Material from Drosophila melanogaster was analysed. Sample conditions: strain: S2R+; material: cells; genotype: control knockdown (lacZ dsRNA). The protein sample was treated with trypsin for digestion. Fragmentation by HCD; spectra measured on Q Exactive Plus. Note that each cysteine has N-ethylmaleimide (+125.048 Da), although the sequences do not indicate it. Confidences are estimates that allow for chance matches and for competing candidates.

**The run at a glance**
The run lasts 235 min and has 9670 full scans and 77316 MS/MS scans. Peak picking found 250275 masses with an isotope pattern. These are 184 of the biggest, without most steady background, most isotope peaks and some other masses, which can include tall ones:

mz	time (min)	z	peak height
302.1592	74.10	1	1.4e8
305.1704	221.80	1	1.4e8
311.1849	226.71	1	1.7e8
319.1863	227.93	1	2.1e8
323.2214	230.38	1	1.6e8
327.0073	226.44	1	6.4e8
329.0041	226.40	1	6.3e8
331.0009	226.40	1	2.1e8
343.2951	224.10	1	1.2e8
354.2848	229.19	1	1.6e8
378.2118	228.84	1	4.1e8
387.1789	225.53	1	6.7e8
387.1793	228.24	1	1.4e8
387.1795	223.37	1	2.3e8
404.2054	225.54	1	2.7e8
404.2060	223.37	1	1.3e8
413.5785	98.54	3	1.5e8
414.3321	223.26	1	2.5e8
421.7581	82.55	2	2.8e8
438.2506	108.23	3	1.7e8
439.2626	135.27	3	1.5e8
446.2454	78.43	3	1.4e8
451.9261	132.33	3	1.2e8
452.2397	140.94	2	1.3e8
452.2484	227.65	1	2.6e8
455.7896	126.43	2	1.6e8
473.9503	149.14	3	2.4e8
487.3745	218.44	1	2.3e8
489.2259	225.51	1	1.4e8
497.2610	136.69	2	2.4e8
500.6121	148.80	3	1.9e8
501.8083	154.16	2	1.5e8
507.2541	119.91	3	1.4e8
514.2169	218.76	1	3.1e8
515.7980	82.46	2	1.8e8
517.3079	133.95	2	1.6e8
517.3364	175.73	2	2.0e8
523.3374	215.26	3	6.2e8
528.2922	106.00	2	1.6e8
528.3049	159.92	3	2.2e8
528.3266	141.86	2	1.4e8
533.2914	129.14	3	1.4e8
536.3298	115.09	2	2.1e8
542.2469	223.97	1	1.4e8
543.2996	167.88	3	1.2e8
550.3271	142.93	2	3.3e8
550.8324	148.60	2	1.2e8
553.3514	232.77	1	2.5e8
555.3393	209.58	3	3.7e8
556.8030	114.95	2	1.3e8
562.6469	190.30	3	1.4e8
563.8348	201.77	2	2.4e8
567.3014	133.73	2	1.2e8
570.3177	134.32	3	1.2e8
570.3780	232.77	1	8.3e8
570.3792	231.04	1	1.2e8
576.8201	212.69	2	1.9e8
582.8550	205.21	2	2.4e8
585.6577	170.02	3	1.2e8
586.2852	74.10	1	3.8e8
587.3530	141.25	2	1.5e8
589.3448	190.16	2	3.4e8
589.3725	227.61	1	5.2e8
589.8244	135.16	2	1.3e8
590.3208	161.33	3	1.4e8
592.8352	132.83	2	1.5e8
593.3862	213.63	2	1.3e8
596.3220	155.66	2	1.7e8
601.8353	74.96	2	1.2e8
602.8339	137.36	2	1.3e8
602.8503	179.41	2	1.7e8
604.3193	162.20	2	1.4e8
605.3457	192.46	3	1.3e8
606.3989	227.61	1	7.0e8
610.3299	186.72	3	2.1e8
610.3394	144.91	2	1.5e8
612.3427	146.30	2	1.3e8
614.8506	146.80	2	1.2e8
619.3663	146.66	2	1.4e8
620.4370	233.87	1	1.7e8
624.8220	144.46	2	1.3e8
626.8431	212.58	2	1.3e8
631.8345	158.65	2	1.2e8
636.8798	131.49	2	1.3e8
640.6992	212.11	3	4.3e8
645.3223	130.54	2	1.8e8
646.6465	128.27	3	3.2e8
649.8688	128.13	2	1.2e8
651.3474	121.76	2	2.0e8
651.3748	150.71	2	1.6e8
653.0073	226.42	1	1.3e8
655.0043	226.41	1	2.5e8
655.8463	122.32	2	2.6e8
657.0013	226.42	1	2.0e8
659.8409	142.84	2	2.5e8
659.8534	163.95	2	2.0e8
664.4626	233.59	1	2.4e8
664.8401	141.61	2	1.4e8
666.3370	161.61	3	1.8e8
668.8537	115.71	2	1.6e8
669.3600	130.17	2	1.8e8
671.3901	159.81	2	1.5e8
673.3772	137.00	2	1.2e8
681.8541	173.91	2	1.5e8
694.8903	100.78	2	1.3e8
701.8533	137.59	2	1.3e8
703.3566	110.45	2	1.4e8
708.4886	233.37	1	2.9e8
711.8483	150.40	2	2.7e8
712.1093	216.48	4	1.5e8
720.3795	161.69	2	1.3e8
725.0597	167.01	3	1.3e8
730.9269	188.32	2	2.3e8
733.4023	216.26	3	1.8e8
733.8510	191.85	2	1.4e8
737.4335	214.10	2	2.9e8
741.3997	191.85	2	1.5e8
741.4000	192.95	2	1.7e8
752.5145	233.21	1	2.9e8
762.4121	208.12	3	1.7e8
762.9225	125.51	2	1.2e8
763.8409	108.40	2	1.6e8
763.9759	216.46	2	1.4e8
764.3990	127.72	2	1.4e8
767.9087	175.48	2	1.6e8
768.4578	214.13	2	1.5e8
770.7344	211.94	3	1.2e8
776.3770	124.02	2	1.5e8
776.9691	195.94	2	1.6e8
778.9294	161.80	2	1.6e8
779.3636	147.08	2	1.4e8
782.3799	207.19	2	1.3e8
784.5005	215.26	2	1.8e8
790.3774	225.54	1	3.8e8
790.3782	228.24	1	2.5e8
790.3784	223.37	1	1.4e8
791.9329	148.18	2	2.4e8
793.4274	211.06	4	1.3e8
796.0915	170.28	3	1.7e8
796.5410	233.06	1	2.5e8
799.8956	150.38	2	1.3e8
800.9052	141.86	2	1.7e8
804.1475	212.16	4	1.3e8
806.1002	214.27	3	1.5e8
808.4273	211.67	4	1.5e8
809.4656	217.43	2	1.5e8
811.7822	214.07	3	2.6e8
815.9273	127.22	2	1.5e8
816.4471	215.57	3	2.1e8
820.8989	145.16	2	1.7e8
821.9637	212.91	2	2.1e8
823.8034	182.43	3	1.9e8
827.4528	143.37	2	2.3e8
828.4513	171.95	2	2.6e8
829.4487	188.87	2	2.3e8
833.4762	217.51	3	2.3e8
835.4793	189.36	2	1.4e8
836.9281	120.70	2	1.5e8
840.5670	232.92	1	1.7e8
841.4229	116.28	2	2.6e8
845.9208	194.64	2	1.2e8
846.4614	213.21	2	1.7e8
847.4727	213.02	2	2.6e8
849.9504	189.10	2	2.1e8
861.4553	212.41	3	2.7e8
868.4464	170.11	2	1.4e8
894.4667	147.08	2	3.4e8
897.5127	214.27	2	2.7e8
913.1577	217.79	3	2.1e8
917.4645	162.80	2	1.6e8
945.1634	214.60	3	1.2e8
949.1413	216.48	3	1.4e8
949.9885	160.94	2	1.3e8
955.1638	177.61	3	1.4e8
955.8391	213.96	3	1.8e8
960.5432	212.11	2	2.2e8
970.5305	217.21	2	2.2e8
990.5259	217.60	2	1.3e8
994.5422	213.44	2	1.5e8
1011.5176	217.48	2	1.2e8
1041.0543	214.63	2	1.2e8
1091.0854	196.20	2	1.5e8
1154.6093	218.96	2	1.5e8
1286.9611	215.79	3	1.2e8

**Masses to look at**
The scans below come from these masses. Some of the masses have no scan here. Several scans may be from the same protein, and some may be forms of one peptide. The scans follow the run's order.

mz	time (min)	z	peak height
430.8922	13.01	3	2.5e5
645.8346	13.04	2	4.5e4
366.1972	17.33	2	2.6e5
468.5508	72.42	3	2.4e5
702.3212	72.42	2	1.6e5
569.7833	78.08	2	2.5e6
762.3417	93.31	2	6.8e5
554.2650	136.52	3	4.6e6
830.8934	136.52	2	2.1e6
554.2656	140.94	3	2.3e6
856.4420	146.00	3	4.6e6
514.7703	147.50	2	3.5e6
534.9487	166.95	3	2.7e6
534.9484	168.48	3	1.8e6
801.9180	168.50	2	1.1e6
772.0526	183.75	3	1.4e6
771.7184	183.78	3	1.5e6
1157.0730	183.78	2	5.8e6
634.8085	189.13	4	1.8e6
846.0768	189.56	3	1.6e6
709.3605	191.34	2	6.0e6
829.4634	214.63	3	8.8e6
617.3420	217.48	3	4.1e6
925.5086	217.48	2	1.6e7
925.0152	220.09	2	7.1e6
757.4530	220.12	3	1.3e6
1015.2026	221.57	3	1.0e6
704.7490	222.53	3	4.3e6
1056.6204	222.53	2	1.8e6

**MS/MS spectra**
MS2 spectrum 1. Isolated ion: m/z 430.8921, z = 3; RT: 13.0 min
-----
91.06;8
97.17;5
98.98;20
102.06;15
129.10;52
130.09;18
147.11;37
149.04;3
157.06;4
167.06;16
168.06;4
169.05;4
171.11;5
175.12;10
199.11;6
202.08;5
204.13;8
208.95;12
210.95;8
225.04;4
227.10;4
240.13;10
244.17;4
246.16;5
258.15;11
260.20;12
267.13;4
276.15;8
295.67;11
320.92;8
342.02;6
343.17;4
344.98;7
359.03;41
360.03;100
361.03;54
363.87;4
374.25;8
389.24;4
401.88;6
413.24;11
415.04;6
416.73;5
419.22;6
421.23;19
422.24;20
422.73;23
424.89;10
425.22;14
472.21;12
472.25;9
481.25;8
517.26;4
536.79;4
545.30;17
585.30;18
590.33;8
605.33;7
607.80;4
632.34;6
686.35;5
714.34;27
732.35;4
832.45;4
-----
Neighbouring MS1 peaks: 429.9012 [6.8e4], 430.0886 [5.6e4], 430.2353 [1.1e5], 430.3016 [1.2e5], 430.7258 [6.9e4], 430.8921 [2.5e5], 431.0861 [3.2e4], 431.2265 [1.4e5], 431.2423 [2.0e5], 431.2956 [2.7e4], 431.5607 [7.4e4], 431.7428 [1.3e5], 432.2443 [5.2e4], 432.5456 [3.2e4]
Ranking:
* SNKELESEKAR 90%
From: HEAT repeat-containing protein 5A (Heatr5, A0A0B4KGF6)
Peak identities:
imm. E: 102.06
y1: 175.12
b2: 202.08
y2: 246.16
y5(2+): 295.67
y9(3+): 363.87
y3: 374.25
y10(3+): 401.88
y7(2+): 416.73
p-H2O(3+): 424.89
p-NH3(3+): 425.22
y8-H2O(2+): 472.25
y8(2+): 481.25
y9-NH3(2+): 536.79
y9(2+): 545.30
y5: 590.33
y7: 832.45
Further peaks fit a co-eluting peptide: AREDLEK (2+, m/z 430.73): y1 147.11, y2 276.15, y3 389.24, b4 472.21, b5 585.30, b6 714.34

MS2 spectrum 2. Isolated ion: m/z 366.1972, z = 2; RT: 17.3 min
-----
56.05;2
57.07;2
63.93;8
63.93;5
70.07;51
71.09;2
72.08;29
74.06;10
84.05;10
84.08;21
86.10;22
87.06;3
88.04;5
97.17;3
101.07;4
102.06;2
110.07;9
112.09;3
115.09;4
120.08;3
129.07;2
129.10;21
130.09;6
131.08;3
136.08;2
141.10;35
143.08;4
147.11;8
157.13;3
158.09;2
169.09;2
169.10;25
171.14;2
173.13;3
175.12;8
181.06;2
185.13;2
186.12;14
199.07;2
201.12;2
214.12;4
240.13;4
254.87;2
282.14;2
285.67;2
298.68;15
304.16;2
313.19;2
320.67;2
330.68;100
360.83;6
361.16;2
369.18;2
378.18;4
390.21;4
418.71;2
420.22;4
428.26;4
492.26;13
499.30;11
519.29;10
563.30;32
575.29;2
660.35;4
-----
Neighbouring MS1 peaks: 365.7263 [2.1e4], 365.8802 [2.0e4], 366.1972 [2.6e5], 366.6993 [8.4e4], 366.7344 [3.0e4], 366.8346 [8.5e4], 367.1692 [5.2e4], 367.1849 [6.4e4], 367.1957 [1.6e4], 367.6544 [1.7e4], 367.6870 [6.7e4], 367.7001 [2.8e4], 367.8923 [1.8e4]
Ranking:
* APAAM(+15.99)VR 90%
From: HEAT repeat-containing protein 5A (Heatr5, A0A0B4KGF6)
Peak identities:
imm. P: 70.07
imm. V: 72.08
imm. R-NH3: 112.09
int AA-CO: 115.09
a2: 141.10
int AA: 143.08
y1-NH3: 158.09
b2: 169.10
y1: 175.12
b3: 240.13
y6-CH4SO(2+): 298.68
y6(2+): 330.68
y4-CH4SO: 428.26
y4: 492.26
y5-CH4SO: 499.30
y5: 563.30
y6: 660.35

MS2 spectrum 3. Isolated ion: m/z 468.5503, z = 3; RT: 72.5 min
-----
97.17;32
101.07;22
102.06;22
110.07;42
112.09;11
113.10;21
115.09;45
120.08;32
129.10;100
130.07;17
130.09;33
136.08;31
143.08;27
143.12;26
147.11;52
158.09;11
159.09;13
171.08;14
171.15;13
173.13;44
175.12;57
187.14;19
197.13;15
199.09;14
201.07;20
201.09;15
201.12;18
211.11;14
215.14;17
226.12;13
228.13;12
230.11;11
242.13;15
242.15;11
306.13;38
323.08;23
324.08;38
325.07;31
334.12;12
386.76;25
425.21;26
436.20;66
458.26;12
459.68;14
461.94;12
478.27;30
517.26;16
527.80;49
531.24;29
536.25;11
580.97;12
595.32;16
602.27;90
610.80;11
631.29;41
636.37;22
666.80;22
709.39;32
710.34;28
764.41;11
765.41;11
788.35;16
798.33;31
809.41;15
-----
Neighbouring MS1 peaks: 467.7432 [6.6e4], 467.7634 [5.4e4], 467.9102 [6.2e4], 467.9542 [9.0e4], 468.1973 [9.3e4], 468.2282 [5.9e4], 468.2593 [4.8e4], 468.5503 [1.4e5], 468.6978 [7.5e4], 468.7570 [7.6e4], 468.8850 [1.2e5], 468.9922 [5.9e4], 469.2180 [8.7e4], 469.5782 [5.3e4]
Ranking:
* AACSHVDAVYSR 99%
From: HEAT repeat-containing protein 5A (Heatr5, A0A0B4KGF6)
Peak identities:
imm. H: 110.07
imm. R-NH3: 112.09
a2: 115.09
imm. Y: 136.08
b2: 143.08
y1-NH3: 158.09
y1: 175.12
y3: 425.21
y9(2+): 517.26
y5: 595.32
y10(2+): 631.29
y11(2+): 666.80
y6: 710.34
y7: 809.41

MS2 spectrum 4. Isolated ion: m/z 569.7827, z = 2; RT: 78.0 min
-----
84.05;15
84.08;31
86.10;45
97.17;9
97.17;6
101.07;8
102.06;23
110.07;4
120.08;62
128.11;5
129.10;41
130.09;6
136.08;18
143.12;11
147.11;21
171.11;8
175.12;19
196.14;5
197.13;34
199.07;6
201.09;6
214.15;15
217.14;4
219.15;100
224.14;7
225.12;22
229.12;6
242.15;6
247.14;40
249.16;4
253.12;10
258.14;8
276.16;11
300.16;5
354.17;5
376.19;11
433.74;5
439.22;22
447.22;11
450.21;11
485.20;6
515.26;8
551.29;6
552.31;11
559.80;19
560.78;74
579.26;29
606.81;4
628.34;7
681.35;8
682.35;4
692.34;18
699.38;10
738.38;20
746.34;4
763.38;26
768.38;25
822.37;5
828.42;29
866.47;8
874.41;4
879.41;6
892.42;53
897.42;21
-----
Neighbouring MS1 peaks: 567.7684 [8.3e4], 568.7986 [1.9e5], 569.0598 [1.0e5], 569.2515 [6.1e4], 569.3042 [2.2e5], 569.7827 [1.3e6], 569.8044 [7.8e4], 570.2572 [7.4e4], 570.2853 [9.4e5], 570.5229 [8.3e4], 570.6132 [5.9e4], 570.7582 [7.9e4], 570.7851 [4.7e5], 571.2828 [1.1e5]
Ranking:
* FVEAIEQM(+15.99)R 95%
From: HEAT repeat-containing protein 5A (Heatr5, A0A0B4KGF6)
Peak identities:
imm. E-H2O: 84.05
imm. L/I: 86.10
imm. Q: 101.07
imm. E: 102.06
imm. F: 120.08
y1: 175.12
int EA: 201.09
a2: 219.15
int VE: 229.12
b2: 247.14
int VEA: 300.16
b3: 376.19
b4: 447.22
y3: 450.21
y4-CH4SO: 515.26
p-H2O(2+): 560.78
y4: 579.26
y5-CH4SO: 628.34
y5: 692.34
y6-CH4SO: 699.38
y6: 763.38
y7-CH4SO: 828.42
y7-H2O: 874.41
y7: 892.42

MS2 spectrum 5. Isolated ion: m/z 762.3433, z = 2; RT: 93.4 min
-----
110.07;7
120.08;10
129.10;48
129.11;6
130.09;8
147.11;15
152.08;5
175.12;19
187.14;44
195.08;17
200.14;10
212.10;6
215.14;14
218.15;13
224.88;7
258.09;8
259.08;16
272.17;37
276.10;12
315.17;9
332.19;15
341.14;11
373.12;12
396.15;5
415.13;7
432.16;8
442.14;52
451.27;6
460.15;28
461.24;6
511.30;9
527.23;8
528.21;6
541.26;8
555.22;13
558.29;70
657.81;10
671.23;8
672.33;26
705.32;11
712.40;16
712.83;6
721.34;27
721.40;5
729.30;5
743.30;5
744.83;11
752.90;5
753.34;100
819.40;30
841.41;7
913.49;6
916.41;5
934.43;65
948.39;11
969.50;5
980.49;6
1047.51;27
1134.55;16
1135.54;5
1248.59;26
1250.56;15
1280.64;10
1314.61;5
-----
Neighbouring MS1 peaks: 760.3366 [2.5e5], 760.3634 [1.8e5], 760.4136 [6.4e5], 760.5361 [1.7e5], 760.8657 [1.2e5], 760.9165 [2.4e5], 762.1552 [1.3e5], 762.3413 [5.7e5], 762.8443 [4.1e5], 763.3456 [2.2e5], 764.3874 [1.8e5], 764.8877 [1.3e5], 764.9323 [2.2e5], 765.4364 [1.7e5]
Ranking:
* QM(+15.99)NSIDFNPENAK 99%
From: HEAT repeat-containing protein 5A (Heatr5, A0A0B4KGF6)
Peak identities:
imm. F: 120.08
y1-H2O: 129.10
y1-NH3: 130.09
y1: 147.11
y2-H2O: 200.14
b2-CH4SO: 212.10
y2: 218.15
b2-H2O: 258.09
b2-NH3: 259.08
b2: 276.10
y3-NH3: 315.17
y3: 332.19
int NPE: 341.14
b3-NH3: 373.12
b4-NH3: 460.15
y4: 461.24
y5-NH3: 541.26
y5: 558.29
y6: 672.33
p-H2O(2+): 753.34
y7: 819.40
y8-H2O: 916.41
y8: 934.43
b8-H2O: 948.39
y9: 1047.51
y10: 1134.55
y11: 1248.59

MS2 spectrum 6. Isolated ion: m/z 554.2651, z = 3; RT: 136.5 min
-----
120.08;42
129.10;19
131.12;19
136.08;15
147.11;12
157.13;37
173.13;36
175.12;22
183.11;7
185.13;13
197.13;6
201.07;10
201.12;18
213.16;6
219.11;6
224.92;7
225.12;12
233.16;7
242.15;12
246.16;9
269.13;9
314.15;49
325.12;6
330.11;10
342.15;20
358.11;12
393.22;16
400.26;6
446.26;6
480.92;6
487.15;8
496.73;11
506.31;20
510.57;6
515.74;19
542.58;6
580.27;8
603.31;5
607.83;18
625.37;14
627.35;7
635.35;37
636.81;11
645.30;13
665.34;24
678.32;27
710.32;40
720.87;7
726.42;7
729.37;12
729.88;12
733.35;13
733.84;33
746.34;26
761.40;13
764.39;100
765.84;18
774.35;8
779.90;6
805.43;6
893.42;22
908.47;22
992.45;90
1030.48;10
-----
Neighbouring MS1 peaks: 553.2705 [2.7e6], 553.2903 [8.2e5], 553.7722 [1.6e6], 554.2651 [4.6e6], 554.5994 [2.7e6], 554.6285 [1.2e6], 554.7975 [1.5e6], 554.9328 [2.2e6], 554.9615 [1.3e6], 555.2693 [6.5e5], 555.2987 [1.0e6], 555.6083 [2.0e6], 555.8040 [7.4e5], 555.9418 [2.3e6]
Ranking:
* LQM(+15.99)LEHFTECIR 99%
From: HEAT repeat-containing protein 5A (Heatr5, A0A0B4KGF6)
Peak identities:
imm. F: 120.08
y1: 175.12
b2-NH3: 225.12
b2: 242.15
y4-H2O(2+): 314.15
y7(2+): 515.74
y8(2+): 580.27
y9(2+): 636.81
y4: 645.30
y10-CH4SO(2+): 678.32
y10(2+): 710.32
y5: 746.34
y11-NH3(2+): 765.84
y11(2+): 774.35
y6: 893.42
y7: 1030.48
Further peaks fit a co-eluting peptide: ICEELFAR (2+, m/z 553.27): y2 246.16, b2 342.15, y3 393.22, y4 506.31, y5 635.35, y6 764.39, y7 992.45

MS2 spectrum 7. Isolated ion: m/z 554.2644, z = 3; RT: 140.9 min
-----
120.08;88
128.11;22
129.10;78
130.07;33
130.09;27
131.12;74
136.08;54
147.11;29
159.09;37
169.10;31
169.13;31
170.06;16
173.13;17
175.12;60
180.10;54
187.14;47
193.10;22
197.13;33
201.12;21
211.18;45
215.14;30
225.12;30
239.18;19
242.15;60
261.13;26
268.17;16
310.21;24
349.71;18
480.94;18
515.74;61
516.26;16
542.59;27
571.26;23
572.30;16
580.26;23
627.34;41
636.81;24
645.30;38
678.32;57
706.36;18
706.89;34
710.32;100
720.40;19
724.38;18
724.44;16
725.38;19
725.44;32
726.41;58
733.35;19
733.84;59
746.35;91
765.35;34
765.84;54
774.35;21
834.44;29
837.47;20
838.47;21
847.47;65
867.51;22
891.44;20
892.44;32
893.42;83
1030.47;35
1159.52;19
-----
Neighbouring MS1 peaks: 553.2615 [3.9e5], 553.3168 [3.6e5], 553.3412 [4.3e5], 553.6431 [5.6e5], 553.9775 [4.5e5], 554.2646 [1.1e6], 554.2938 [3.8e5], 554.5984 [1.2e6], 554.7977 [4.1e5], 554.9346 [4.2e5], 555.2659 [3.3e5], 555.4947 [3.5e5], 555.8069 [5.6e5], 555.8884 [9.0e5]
Same precursor as scan 6, but 4 min later. Shared peaks include that scan's y5, y6, y7, y7(2+), y8(2+), y9(2+), y10(2+) and y11(2+).
Ranking:
* LQM(+15.99)LEHFTECIR 99%
From: HEAT repeat-containing protein 5A (Heatr5, A0A0B4KGF6)
Peak identities:
imm. F: 120.08
y1: 175.12
b2-NH3: 225.12
b2: 242.15
y7(2+): 515.74
y3: 516.26
y8-H2O(2+): 571.26
y8(2+): 580.26
y9(2+): 636.81
y4: 645.30
y10-CH4SO(2+): 678.32
y10(2+): 710.32
y5: 746.35
y11-H2O(2+): 765.35
y11-NH3(2+): 765.84
y11(2+): 774.35
y6: 893.42
y7: 1030.47
y8: 1159.52

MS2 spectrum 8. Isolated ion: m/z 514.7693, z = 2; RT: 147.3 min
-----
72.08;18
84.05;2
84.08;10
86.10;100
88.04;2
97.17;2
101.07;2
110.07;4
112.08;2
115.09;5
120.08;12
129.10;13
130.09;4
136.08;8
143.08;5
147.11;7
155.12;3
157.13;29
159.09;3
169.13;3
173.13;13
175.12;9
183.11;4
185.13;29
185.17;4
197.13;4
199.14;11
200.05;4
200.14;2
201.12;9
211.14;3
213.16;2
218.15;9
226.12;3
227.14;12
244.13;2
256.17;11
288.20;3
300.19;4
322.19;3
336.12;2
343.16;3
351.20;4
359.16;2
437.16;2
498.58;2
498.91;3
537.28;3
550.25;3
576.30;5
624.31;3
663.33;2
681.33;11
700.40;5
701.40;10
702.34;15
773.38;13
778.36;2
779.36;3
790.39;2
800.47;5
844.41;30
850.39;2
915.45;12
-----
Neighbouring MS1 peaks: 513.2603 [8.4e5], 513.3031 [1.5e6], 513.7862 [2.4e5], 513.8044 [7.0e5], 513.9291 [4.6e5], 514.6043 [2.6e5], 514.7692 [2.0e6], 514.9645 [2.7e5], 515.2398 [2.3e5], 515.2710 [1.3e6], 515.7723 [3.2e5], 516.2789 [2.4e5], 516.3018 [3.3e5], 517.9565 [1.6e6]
Ranking:
* LAAAWCLR 99%
From: HEAT repeat-containing protein 5A (Heatr5, A0A0B4KGF6)
Peak identities:
imm. L/I: 86.10
int AA-CO: 115.09
int AA: 143.08
a2: 157.13
imm. W: 159.09
y1: 175.12
b2: 185.13
b3: 256.17
y2: 288.20
y4-NH3(2+): 343.16
y4: 702.34
y5: 773.38
y6: 844.41
y7: 915.45
Further peaks fit a co-eluting peptide: CHALLDAIDKDAK (3+, m/z 513.26): y1 147.11, y2 218.15, b3 437.16, b4 550.25, y5 576.30, b5 663.33, b6 778.36

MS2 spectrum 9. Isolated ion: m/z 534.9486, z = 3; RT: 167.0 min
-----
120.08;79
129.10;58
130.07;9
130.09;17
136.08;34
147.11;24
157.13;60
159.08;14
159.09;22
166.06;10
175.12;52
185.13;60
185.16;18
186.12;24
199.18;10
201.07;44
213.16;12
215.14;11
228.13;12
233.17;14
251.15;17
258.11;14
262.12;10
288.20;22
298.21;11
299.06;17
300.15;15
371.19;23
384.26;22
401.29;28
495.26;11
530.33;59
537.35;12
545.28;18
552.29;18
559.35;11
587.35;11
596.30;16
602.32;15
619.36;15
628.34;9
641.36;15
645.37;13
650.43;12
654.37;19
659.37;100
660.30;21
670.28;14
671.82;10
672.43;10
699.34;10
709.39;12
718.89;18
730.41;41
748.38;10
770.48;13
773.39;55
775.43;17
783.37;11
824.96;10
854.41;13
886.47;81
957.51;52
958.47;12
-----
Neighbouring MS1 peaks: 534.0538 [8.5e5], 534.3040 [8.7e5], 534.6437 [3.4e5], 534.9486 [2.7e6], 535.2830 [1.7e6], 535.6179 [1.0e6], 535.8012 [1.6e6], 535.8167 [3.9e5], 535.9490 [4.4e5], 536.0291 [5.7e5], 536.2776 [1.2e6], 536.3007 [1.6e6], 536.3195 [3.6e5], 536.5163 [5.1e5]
Ranking:
* GKVVFNCAEELLR 99%
From: HEAT repeat-containing protein 5A (Heatr5, A0A0B4KGF6)
Peak identities:
imm. F: 120.08
y1: 175.12
b2: 186.12
y2: 288.20
b4: 384.26
y3: 401.29
y4: 530.33
b6-NH3: 628.34
y5-H2O: 641.36
b6: 645.37
y5: 659.37
y6: 730.41
y7: 958.47
Further peaks fit a co-eluting peptide: IAILDCGLK (2+, m/z 535.80): y1 147.11, b2 185.13, b3 298.21, y4 545.28, y5 660.30, y6 773.39, y7 886.47, y8 957.51

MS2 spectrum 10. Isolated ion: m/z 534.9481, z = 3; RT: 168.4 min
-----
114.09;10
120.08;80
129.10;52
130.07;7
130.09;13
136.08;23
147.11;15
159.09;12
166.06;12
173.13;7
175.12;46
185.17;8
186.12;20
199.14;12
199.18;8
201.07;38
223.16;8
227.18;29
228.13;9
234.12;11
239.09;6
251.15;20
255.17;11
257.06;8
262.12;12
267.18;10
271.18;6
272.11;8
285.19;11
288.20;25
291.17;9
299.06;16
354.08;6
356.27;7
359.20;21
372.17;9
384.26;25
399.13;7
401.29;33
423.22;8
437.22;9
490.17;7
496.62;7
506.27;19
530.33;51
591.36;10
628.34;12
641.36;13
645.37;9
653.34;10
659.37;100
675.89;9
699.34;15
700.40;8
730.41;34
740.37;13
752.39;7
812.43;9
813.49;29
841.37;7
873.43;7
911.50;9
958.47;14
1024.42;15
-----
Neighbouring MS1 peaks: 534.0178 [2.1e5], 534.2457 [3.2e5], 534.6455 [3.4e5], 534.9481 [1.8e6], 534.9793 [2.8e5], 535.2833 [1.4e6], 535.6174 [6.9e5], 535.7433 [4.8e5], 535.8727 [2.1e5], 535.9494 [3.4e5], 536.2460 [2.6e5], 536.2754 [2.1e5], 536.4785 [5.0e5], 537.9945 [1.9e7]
Same precursor as scan 9. Shared peaks include scan 9's b6, y1, y2, y3, y4, y5, y6 and y7.
Ranking:
* GKVVFNCAEELLR 99%
From: HEAT repeat-containing protein 5A (Heatr5, A0A0B4KGF6)
Peak identities:
imm. F: 120.08
y1: 175.12
b2: 186.12
int VV: 199.14
int LL-CO: 199.18
int LL: 227.18
int FN-CO: 234.12
int FN: 262.12
b3-H2O: 267.18
y2-NH3: 271.18
b3: 285.19
y2: 288.20
a4: 356.27
b4: 384.26
y3: 401.29
b7(2+): 437.22
int FNC: 490.17
y4: 530.33
b6-NH3: 628.34
y5-H2O: 641.36
b6: 645.37
y5: 659.37
y6: 730.41
b7: 873.43
y7: 958.47

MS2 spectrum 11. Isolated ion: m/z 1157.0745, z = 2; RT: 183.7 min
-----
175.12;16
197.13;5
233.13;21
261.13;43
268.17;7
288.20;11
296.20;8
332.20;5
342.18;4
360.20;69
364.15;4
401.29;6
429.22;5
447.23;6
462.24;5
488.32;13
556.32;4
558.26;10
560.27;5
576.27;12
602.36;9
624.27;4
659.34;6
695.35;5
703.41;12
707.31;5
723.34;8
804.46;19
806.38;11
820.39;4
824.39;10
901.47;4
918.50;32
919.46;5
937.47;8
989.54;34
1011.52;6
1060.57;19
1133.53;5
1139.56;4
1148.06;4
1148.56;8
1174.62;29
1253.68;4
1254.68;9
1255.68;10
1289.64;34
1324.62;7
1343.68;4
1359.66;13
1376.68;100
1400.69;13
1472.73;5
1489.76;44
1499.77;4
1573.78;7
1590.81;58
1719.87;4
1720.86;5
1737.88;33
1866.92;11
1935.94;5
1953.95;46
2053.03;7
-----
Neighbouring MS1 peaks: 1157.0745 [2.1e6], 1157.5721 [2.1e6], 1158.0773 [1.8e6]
Ranking:
* M(+15.99)LVSEFTLSDNAANTTNSLLR 99%
From: HEAT repeat-containing protein 5A (Heatr5, A0A0B4KGF6)
Peak identities:
y1: 175.12
b2-CH4SO: 197.13
a2: 233.13
b2: 261.13
y2: 288.20
b3-CH4SO: 296.20
a3: 332.20
b3-H2O: 342.18
b3: 360.20
int SEF: 364.15
y3: 401.29
b4-H2O: 429.22
b4: 447.23
y4: 488.32
b5-H2O: 558.26
b5: 576.27
y5: 602.36
b6-CH4SO: 659.34
a6: 695.35
y6: 703.41
b6: 723.34
y7: 804.46
b7-H2O: 806.38
b7: 824.39
y8-NH3: 901.47
y8: 918.50
b8-H2O: 919.46
b8: 937.47
y9: 989.54
y10: 1060.57
p-H2O(2+): 1148.06
p-NH3(2+): 1148.56
y11: 1174.62
y12: 1289.64
b12: 1324.62
y13-NH3: 1359.66
y13: 1376.68
y14-NH3: 1472.73
y14: 1489.76
y15-NH3: 1573.78
y15: 1590.81
y16-H2O: 1719.87
y16-NH3: 1720.86
y16: 1737.88
y17: 1866.92
y18-H2O: 1935.94
y18: 1953.95
y19: 2053.03

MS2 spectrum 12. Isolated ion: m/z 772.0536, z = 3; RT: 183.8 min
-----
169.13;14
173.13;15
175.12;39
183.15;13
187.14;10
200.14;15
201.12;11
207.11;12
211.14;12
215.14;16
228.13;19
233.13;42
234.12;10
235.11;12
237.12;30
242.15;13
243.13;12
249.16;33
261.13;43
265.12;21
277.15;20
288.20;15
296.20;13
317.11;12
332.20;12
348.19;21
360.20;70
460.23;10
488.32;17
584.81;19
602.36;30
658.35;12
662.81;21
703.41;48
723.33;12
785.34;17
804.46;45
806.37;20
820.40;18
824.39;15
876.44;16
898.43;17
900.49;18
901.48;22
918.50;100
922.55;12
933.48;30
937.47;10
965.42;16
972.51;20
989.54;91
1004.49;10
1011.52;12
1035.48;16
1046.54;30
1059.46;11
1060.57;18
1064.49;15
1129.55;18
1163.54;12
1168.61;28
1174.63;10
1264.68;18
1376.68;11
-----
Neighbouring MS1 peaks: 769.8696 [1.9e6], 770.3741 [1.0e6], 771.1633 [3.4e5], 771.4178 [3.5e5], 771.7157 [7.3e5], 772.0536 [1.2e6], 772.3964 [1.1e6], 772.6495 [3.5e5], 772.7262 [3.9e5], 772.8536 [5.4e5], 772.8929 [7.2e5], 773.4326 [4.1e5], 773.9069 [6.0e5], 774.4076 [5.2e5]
Ranking:
* M(+15.99)LVSEFTLSDNAANTTNSLLR at M+1 99%
From: HEAT repeat-containing protein 5A (Heatr5, A0A0B4KGF6)
Peak identities:
int LS-CO: 173.13
y1: 175.12
int TL-CO: 187.14
int LS: 201.12
int TL: 215.14
a2: 233.13
b2: 261.13
y2: 288.20
b3-CH4SO: 296.20
int SDN: 317.11
a3: 332.20
b3: 360.20
y4: 488.32
y5: 602.36
y6: 703.41
b6: 723.33
y7: 804.46
b7-H2O: 806.37
b7: 824.39
y8-H2O: 900.49
y8-NH3: 901.48
y8: 918.50
b8: 937.47
y9-NH3: 972.51
y9: 989.54
y10: 1060.57
y11: 1174.63
y13: 1376.68

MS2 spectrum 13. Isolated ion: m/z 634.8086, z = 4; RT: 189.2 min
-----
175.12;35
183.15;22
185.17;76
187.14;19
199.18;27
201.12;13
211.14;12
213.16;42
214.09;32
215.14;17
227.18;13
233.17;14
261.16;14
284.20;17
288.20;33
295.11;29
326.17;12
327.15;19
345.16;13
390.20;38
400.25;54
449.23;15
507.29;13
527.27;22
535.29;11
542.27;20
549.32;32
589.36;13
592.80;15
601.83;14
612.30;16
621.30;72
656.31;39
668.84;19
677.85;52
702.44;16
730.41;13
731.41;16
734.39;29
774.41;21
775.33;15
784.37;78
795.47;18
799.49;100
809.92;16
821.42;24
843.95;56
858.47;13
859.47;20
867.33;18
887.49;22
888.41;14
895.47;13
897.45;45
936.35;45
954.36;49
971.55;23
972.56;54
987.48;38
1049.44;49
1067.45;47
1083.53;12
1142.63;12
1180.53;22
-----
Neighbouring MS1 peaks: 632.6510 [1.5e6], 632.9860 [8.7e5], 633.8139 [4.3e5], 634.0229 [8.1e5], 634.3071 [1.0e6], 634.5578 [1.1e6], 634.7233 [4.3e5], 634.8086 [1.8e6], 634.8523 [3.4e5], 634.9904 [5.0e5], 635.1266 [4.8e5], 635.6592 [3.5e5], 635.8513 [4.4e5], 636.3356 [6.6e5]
Ranking:
* TLCHGDDSIILGTWLQETNHR at M+2 99%
From: HEAT repeat-containing protein 5A (Heatr5, A0A0B4KGF6)
Peak identities:
y1: 175.12
a2: 187.14
int II-CO: 199.18
int SI: 201.12
b2: 215.14
int II: 227.18
int ILG: 284.20
int GTW-H2O: 327.15
int GTW: 345.16
y7(2+): 449.23
y4: 527.27
y8(2+): 542.27
y9(2+): 592.80
y10-H2O(2+): 612.30
y10(2+): 621.30
y5: 656.31
y11-H2O(2+): 668.84
y11(2+): 677.85
y12(2+): 734.39
y6: 784.37
b7: 867.33
y7: 897.45
b8-H2O: 936.35
b8: 954.36
b9-H2O: 1049.44
b9: 1067.45
y8: 1083.53
b10: 1180.53

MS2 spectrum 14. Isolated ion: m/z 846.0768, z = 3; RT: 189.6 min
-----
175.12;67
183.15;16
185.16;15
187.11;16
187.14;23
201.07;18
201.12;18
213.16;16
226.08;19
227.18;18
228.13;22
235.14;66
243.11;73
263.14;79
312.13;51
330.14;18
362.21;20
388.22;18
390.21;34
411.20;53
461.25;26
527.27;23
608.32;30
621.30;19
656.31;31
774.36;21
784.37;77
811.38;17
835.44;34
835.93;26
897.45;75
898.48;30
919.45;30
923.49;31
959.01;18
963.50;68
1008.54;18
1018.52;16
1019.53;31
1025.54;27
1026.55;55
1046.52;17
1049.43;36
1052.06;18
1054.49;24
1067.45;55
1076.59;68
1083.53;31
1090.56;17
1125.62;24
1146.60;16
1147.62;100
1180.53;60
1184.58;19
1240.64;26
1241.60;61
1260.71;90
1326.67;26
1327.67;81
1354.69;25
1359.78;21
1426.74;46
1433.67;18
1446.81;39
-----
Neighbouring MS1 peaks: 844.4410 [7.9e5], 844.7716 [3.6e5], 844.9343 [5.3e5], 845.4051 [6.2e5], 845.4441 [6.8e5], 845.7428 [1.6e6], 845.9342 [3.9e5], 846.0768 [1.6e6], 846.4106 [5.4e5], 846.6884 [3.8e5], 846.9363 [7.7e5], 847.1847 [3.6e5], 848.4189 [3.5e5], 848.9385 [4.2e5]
Ranking:
* TLCHGDDSIILGTWLQETNHR at M+2 99%
From: HEAT repeat-containing protein 5A (Heatr5, A0A0B4KGF6)
Peak identities:
y1: 175.12
a2: 187.14
y4: 527.27
y10(2+): 621.30
y5: 656.31
y6: 784.37
y7: 897.45
y18(2+): 1046.52
b9-H2O: 1049.43
b9: 1067.45
y8: 1083.53
b10: 1180.53
y9: 1184.58
y10: 1241.60
y11: 1354.69
b13-H2O: 1433.67

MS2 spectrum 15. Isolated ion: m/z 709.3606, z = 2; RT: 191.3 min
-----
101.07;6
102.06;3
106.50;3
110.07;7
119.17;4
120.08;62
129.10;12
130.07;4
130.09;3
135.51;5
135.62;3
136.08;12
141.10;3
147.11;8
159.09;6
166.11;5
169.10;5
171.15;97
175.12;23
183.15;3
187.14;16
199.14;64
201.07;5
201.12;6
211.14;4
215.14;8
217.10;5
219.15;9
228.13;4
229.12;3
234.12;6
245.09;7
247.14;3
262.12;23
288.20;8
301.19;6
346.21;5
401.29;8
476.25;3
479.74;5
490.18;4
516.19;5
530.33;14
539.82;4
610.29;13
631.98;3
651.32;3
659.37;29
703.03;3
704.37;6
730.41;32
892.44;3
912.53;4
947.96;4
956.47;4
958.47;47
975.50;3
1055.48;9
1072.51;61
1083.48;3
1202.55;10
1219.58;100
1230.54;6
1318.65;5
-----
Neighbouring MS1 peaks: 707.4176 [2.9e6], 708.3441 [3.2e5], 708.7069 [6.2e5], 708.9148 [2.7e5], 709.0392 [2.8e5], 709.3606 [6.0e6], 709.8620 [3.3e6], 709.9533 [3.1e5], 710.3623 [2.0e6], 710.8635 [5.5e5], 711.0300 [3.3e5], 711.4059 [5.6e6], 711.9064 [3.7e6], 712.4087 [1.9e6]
Compared with scan 10, the neutral mass is about 185.12 Da lighter. Recurring here: that scan's y1, y2, y3, y4, y5, y6 and y7. Moved by the same mass: scan 10's b4 to 199.14 (b2 here).
Ranking:
* VVFNCAEELLR 99%
From: HEAT repeat-containing protein 5A (Heatr5, A0A0B4KGF6)
Peak identities:
imm. E: 102.06
imm. F: 120.08
a2: 171.15
y1: 175.12
b2: 199.14
int VF-CO: 219.15
int FN-CO: 234.12
int VF: 247.14
int FN: 262.12
y2: 288.20
b3: 346.21
y3: 401.29
y7(2+): 479.74
int FNC: 490.18
y4: 530.33
y9(2+): 610.29
y10-NH3(2+): 651.32
y5: 659.37
y6: 730.41
y7: 958.47
y8-NH3: 1055.48
y8: 1072.51
y9-NH3: 1202.55
y9: 1219.58
y10: 1318.65

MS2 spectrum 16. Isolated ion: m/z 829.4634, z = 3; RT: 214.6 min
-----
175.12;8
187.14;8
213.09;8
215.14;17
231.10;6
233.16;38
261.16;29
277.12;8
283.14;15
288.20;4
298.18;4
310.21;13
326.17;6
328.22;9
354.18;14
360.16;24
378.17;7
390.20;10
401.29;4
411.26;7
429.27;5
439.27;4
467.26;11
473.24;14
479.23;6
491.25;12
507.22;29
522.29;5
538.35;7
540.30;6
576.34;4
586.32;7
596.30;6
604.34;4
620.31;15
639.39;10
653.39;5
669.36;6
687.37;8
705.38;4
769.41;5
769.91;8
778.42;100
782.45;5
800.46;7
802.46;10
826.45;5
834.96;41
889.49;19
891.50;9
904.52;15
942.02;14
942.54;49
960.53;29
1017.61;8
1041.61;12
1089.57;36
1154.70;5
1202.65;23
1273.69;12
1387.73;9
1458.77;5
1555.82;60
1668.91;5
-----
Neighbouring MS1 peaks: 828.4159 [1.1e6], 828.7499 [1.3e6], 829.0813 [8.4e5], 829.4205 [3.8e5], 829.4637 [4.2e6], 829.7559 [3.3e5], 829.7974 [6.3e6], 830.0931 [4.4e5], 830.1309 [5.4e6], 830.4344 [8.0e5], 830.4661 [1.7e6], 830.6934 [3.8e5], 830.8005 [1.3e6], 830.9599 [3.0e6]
Ranking:
* LFETLTLLPANALEASYTHLLR 99%
From: HEAT repeat-containing protein 5A (Heatr5, A0A0B4KGF6)
Peak identities:
y1: 175.12
int TL-CO: 187.14
int ET-H2O: 213.09
int TL: 215.14
int ET: 231.10
a2: 233.16
b2: 261.16
int FE: 277.12
int PAN: 283.14
y2: 288.20
int LTL-H2O: 310.21
int LTL: 328.22
int PANA: 354.18
int FET-H2O: 360.16
int FET: 378.17
b3: 390.20
y3: 401.29
int TLTL: 429.27
int PANAL: 467.26
b4-H2O: 473.24
b4: 491.25
y4: 538.35
a5: 576.34
b5-H2O: 586.32
int PANALE: 596.30
b5: 604.34
y5: 639.39
b6-H2O: 687.37
b6: 705.38
y14-H2O(2+): 769.41
y14-NH3(2+): 769.91
y14(2+): 778.42
b7-H2O: 800.46
y6: 802.46
y15-NH3(2+): 826.45
y15(2+): 834.96
y7: 889.49
y16(2+): 891.50
y17(2+): 942.02
y8: 960.53
y9: 1089.57
y10: 1202.65
y11: 1273.69
y12: 1387.73
y13: 1458.77
y14: 1555.82
y15: 1668.91

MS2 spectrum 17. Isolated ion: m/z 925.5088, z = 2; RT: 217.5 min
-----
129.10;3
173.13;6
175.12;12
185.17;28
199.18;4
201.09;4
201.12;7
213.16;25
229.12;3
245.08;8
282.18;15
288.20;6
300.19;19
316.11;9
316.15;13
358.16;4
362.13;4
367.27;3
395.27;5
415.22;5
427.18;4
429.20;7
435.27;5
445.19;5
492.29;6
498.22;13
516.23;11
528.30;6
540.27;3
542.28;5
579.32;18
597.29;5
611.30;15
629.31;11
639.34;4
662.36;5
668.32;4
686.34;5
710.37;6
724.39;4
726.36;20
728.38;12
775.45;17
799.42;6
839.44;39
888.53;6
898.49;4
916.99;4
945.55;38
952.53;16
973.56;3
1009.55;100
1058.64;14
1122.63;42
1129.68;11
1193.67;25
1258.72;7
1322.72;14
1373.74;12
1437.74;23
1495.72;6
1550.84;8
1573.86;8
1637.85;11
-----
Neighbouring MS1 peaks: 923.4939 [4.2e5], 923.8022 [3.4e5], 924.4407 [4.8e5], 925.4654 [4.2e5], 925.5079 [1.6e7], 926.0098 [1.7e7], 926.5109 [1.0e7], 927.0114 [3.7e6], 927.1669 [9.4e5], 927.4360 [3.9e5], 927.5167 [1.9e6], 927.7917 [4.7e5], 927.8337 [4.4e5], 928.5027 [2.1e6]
Ranking:
* LVSLDEALGILM(+15.99)SGFLR 99%
From: HEAT repeat-containing protein 5A (Heatr5, A0A0B4KGF6)
Peak identities:
int SL-CO: 173.13
y1: 175.12
a2: 185.17
int EA: 201.09
int SL: 201.12
b2: 213.16
int LD: 229.12
int DE: 245.08
b3-H2O: 282.18
y2: 288.20
b3: 300.19
int DEA: 316.11
int SLD: 316.15
int LDE: 358.16
b4-H2O: 395.27
int VSLD: 415.22
int LDEA: 429.20
y3: 435.27
int SLDE: 445.19
y4: 492.29
b5: 528.30
y5: 579.32
b6-H2O: 639.34
y6-CH4SO: 662.36
b7-H2O: 710.37
y6: 726.36
b7: 728.38
y7-CH4SO: 775.45
y7: 839.44
y8-CH4SO: 888.53
b9: 898.49
p-NH3(2+): 916.99
y9-CH4SO: 945.55
y8: 952.53
y9: 1009.55
y10-CH4SO: 1058.64
y10: 1122.63
y11-CH4SO: 1129.68
y11: 1193.67
y12-CH4SO: 1258.72
y12: 1322.72
y13-CH4SO: 1373.74
y13: 1437.74
y14: 1550.84
y15-CH4SO: 1573.86
y15: 1637.85

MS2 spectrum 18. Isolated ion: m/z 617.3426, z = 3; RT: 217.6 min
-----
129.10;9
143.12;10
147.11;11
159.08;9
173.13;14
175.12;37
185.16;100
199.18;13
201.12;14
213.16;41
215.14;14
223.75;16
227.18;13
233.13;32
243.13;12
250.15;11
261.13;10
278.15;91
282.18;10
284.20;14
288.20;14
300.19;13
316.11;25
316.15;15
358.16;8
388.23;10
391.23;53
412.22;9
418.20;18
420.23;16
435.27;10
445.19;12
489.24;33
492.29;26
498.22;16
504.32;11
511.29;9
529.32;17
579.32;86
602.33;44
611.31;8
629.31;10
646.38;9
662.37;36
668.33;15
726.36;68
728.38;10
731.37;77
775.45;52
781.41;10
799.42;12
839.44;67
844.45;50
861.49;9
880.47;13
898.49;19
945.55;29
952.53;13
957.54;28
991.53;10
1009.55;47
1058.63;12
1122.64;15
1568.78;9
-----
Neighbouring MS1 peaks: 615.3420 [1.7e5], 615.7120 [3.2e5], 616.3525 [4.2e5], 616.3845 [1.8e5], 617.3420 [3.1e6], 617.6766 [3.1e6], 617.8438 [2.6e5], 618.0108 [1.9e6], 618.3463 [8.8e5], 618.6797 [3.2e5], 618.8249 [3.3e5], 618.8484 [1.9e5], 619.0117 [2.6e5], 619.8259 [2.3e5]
The same neutral mass as scan 17, in a different charge state and at about the same time. Shared peaks include that scan's y3, y4, y5, y6, y7, y8, y9 and y10.
Ranking:
* LVSLDEALGILM(+15.99)SGFLR 99%
From: HEAT repeat-containing protein 5A (Heatr5, A0A0B4KGF6)
Peak identities:
y1: 175.12
a2: 185.16
b2: 213.16
b3-H2O: 282.18
int LGI: 284.20
y2: 288.20
b3: 300.19
int DEA: 316.11
int SLD: 316.15
int LDE: 358.16
y7-CH4SO(2+): 388.23
y7(2+): 420.23
y3: 435.27
int SLDE: 445.19
y4: 492.29
y5: 579.32
y6-CH4SO: 662.37
y6: 726.36
b7: 728.38
y7-CH4SO: 775.45
y7: 839.44
b9-H2O: 880.47
b9: 898.49
y9-CH4SO: 945.55
y8: 952.53
y9-H2O: 991.53
y9: 1009.55
y10-CH4SO: 1058.63
y10: 1122.64

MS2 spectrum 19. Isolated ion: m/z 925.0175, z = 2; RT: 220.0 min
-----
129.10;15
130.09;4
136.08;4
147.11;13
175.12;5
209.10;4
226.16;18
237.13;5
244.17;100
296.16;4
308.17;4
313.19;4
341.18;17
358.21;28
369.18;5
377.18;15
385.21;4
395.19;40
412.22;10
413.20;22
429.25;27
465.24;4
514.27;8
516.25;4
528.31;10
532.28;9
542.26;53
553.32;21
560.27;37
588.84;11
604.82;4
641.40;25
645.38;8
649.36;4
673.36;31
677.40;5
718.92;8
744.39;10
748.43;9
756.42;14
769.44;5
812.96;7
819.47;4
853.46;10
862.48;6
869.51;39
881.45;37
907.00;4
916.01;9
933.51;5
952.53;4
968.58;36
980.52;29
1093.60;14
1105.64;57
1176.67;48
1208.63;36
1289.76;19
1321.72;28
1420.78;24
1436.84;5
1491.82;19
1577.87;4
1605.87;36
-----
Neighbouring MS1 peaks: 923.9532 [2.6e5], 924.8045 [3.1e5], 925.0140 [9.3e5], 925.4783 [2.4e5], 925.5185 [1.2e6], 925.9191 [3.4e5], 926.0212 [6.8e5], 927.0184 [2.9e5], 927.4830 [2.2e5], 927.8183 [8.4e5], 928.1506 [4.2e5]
Ranking:
* (-17.03)-QLSTFLAHVLDLVANPK 99%
From: HEAT repeat-containing protein 5A (Heatr5, A0A0B4KGF6)
Peak identities:
y1-H2O: 129.10
y1-NH3: 130.09
y1: 147.11
int AH: 209.10
y2-H2O: 226.16
int HV: 237.13
y2: 244.17
int AHV: 308.17
y3-NH3: 341.18
y3: 358.21
a4: 385.21
b4-H2O: 395.19
y4-NH3: 412.22
b4: 413.20
y4: 429.25
int HVLD: 465.24
y5: 528.31
a5: 532.28
b5-H2O: 542.26
y10(2+): 553.32
b5: 560.27
y11(2+): 588.84
b11(2+): 604.82
y6: 641.40
y12(2+): 645.38
b6: 673.36
y13(2+): 718.92
b7: 744.39
y7: 756.42
y14(2+): 769.44
y15(2+): 812.96
a8: 853.46
y8: 869.51
b8: 881.45
p-H2O(2+): 916.01
a9: 952.53
y9: 968.58
b9: 980.52
b10: 1093.60
y10: 1105.64
y11: 1176.67
b11: 1208.63
y12: 1289.76
b12: 1321.72
b13: 1420.78
b14: 1491.82
a15: 1577.87
b15: 1605.87

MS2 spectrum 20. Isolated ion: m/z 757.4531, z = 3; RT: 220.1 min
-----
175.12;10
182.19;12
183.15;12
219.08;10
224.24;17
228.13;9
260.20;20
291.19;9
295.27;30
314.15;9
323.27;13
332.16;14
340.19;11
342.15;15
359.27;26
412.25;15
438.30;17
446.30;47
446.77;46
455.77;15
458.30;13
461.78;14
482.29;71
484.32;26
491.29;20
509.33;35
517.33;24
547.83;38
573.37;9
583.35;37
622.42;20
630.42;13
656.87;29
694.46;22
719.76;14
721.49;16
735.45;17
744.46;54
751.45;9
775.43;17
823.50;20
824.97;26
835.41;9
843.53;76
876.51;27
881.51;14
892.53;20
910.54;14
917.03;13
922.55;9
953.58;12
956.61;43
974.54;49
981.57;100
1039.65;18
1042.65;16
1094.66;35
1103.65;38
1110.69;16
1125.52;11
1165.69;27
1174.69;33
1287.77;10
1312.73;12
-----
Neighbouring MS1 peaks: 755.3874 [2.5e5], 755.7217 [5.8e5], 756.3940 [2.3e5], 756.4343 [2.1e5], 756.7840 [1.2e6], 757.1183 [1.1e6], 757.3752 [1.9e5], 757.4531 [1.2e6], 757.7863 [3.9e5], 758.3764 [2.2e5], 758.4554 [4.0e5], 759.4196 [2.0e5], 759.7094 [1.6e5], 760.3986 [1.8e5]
Ranking:
* RLLTPIESALAM(+15.99)LVNLASVLK at M+2 99%
From: HEAT repeat-containing protein 5A (Heatr5, A0A0B4KGF6)
Peak identities:
int AM(+15.99): 219.08
int NL: 228.13
y2: 260.20
b5(2+): 291.19
int LAM(+15.99): 332.16
int PIE: 340.19
y3: 359.27
b7(2+): 412.25
y4: 446.30
b8-H2O(2+): 446.77
b8(2+): 455.77
b9-H2O(2+): 482.29
b4: 484.32
b9(2+): 491.29
y5: 517.33
b10(2+): 547.83
b11(2+): 583.35
y6: 630.42
b12(2+): 656.87
b6: 694.46
p-CH4SO(3+): 735.45
y7: 744.46
b7: 823.50
y8: 843.53
b16(2+): 876.51
b8-H2O: 892.53
b8: 910.54
a9: 953.58
y9: 956.61
b9: 981.57
y10-CH4SO: 1039.65
b10: 1094.66
y10: 1103.65
y11-CH4SO: 1110.69
b11: 1165.69
y11: 1174.69
y12: 1287.77
b12: 1312.73

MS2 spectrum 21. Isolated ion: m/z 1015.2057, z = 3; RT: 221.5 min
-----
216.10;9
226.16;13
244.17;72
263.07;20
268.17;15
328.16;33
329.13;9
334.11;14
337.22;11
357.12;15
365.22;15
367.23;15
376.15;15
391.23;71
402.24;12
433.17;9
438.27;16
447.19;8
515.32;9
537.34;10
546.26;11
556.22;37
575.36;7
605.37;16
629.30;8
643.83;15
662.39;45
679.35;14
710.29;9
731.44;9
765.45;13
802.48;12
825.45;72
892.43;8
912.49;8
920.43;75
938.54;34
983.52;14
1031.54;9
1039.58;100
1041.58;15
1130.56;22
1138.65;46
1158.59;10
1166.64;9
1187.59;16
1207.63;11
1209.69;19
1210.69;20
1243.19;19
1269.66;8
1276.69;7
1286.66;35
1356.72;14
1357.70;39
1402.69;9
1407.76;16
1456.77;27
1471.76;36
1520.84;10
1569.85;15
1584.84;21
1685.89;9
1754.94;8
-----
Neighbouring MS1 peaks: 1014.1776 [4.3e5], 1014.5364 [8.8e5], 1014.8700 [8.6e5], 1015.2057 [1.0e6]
Ranking:
* AQQCPGPLPLGVAVIDM(+15.99)AVTLYGTIFPK at M+3 99%
From: HEAT repeat-containing protein 5A (Heatr5, A0A0B4KGF6)
Peak identities:
y2-H2O: 226.16
y2: 244.17
int DM(+15.99): 263.07
int GPL: 268.17
b3: 328.16
int QC-CO: 329.13
int DM(+15.99)A: 334.11
int QC: 357.12
int PGPL: 365.22
int PLGV: 367.23
int IDM(+15.99): 376.15
y3: 391.23
int DM(+15.99)AV: 433.17
int PLGVA: 438.27
int IDM(+15.99)A: 447.19
int PLGVAV: 537.34
b4: 556.22
int PGPLPL: 575.36
y5: 605.37
y6: 662.39
b6: 710.29
y7: 825.45
a8: 892.43
b8: 920.43
y8: 938.54
y9: 1039.58
b10: 1130.56
y10: 1138.65
b11: 1187.59
y11: 1209.69
y11 isotope: 1210.69
y24(2+): 1243.19
b12: 1286.66
y12: 1356.72
b13: 1357.70
y13-CH4SO: 1407.76
b14: 1456.77
y13: 1471.76
y14-CH4SO: 1520.84
b15: 1569.85
y14: 1584.84
y16: 1754.94

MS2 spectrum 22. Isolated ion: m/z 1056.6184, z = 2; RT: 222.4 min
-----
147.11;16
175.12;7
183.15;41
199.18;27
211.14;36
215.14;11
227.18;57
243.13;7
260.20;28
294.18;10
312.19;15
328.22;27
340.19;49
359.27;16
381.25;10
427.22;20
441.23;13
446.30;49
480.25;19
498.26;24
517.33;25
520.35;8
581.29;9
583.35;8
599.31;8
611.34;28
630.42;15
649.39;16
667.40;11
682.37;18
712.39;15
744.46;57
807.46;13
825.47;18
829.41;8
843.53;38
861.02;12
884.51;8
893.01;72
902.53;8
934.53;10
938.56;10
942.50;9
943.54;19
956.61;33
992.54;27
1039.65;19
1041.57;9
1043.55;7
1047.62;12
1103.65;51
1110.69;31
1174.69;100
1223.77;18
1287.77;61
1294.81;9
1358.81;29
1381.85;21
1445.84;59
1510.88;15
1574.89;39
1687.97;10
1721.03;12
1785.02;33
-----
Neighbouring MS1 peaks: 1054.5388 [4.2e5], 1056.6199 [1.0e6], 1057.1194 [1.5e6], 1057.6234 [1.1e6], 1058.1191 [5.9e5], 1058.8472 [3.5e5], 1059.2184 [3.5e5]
Ranking:
* LLTPIESALAM(+15.99)LVNLASVLK 99%
From: HEAT repeat-containing protein 5A (Heatr5, A0A0B4KGF6)
Peak identities:
y1: 147.11
int PI-CO: 183.15
a2: 199.18
int PI: 211.14
int LT: 215.14
b2: 227.18
int IE: 243.13
y2: 260.20
int LTP-H2O: 294.18
int LTP: 312.19
b3: 328.22
int PIE: 340.19
y3: 359.27
int PIES: 427.22
int TPIE: 441.23
y4: 446.30
int PIESA: 498.26
y5: 517.33
b5-H2O: 520.35
int PIESAL: 611.34
y6: 630.42
b6-H2O: 649.39
b6: 667.40
y7: 744.46
b8-H2O: 807.46
b8: 825.47
y8: 843.53
y17-CH4SO(2+): 861.02
y17-NH3(2+): 884.51
y17(2+): 893.01
y18-H2O(2+): 934.53
b9: 938.56
y18(2+): 943.54
y9: 956.61
y10-CH4SO: 1039.65
p-H2O(2+): 1047.62
y10: 1103.65
y11-CH4SO: 1110.69
y11: 1174.69
y12-CH4SO: 1223.77
y12: 1287.77
y13-CH4SO: 1294.81
y13: 1358.81
y14-CH4SO: 1381.85
y14: 1445.84
y15-CH4SO: 1510.88
y15: 1574.89
y16: 1687.97
y17-CH4SO: 1721.03
y17: 1785.02

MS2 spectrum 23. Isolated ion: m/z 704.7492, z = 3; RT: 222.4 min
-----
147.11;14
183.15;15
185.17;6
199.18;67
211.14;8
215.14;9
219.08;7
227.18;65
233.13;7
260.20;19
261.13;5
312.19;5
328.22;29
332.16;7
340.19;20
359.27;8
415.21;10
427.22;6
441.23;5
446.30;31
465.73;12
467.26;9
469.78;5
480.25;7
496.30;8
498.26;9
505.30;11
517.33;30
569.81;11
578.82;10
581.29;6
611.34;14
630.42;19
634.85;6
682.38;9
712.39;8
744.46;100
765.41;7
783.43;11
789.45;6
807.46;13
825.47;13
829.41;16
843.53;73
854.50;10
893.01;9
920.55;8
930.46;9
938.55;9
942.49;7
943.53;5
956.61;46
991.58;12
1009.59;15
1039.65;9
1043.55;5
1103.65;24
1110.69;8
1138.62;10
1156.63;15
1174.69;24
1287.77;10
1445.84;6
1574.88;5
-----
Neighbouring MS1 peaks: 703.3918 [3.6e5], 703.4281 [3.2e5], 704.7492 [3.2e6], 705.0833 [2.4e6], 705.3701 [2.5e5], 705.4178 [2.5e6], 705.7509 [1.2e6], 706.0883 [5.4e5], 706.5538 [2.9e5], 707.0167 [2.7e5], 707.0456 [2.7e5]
Same neutral mass as scan 22, at another charge and at about the same time. The peaks in common include scan 22's y9, y10, y11, y12, y14, y15, y17(2+) and y18(2+).
Ranking:
* LLTPIESALAM(+15.99)LVNLASVLK 99%
From: HEAT repeat-containing protein 5A (Heatr5, A0A0B4KGF6)
Peak identities:
y1: 147.11
int PI-CO: 183.15
a2: 199.18
int PI: 211.14
y4-NH3(2+): 215.14
int AM(+15.99): 219.08
b2: 227.18
int M(+15.99)L-CO: 233.13
y2: 260.20
int M(+15.99)L: 261.13
int LTP: 312.19
b3: 328.22
int LAM(+15.99): 332.16
int PIE: 340.19
y3: 359.27
int PIES: 427.22
int TPIE: 441.23
y4: 446.30
int PIESA: 498.26
y5: 517.33
int PIESAL: 611.34
y6: 630.42
y7: 744.46
b8-H2O: 807.46
b8: 825.47
y8: 843.53
y17(2+): 893.01
b9-H2O: 920.55
b9: 938.55
y18(2+): 943.53
y9: 956.61
b10-H2O: 991.58
b10: 1009.59
y10-CH4SO: 1039.65
y10: 1103.65
y11-CH4SO: 1110.69
b11-H2O: 1138.62
b11: 1156.63
y11: 1174.69
y12: 1287.77
y14: 1445.84
y15: 1574.88

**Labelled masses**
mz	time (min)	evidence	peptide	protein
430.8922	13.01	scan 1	SNKELESEKAR	Heatr5
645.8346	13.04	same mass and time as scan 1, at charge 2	SNKELESEKAR	Heatr5
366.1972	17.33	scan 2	APAAM(+15.99)VR	Heatr5
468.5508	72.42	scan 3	AACSHVDAVYSR	Heatr5
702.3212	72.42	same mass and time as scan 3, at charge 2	AACSHVDAVYSR	Heatr5
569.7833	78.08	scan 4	FVEAIEQM(+15.99)R	Heatr5
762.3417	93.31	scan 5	QM(+15.99)NSIDFNPENAK	Heatr5
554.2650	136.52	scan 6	LQM(+15.99)LEHFTECIR	Heatr5
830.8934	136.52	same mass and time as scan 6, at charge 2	LQM(+15.99)LEHFTECIR	Heatr5
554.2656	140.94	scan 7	LQM(+15.99)LEHFTECIR	Heatr5
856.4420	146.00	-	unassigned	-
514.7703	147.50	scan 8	LAAAWCLR	Heatr5
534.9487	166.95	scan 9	GKVVFNCAEELLR	Heatr5
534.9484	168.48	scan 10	GKVVFNCAEELLR	Heatr5
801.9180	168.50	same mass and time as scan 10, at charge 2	GKVVFNCAEELLR	Heatr5
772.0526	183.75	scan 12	M(+15.99)LVSEFTLSDNAANTTNSLLR at M+1	Heatr5
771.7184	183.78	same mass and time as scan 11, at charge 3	M(+15.99)LVSEFTLSDNAANTTNSLLR	Heatr5
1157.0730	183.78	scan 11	M(+15.99)LVSEFTLSDNAANTTNSLLR	Heatr5
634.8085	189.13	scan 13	TLCHGDDSIILGTWLQETNHR at M+2	Heatr5
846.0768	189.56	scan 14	TLCHGDDSIILGTWLQETNHR at M+2	Heatr5
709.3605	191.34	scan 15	VVFNCAEELLR	Heatr5
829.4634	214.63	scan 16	LFETLTLLPANALEASYTHLLR	Heatr5
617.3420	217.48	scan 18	LVSLDEALGILM(+15.99)SGFLR	Heatr5
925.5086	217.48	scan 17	LVSLDEALGILM(+15.99)SGFLR	Heatr5
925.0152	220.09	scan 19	(-17.03)-QLSTFLAHVLDLVANPK	Heatr5
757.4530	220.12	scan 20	RLLTPIESALAM(+15.99)LVNLASVLK at M+2	Heatr5
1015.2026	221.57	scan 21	AQQCPGPLPLGVAVIDM(+15.99)AVTLYGTIFPK at M+3	Heatr5
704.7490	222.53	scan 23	LLTPIESALAM(+15.99)LVNLASVLK	Heatr5
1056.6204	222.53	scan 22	LLTPIESALAM(+15.99)LVNLASVLK	Heatr5

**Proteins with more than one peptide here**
- Scans 1, 2, 3, 4, 5, 6, 7, 8, 9, 10, 11, 12, 13, 14, 15, 16, 17, 18, 19, 20, 21, 22 and 23: 17 peptides of HEAT repeat-containing protein 5A (Heatr5, A0A0B4KGF6). These scans cover residues 326-342, 388-416, 450-462, 521-528, 545-553, 585-597, 646-656, 694-714, 722-728, 731-794, 867-894 and 901-912 of its 2172 residues.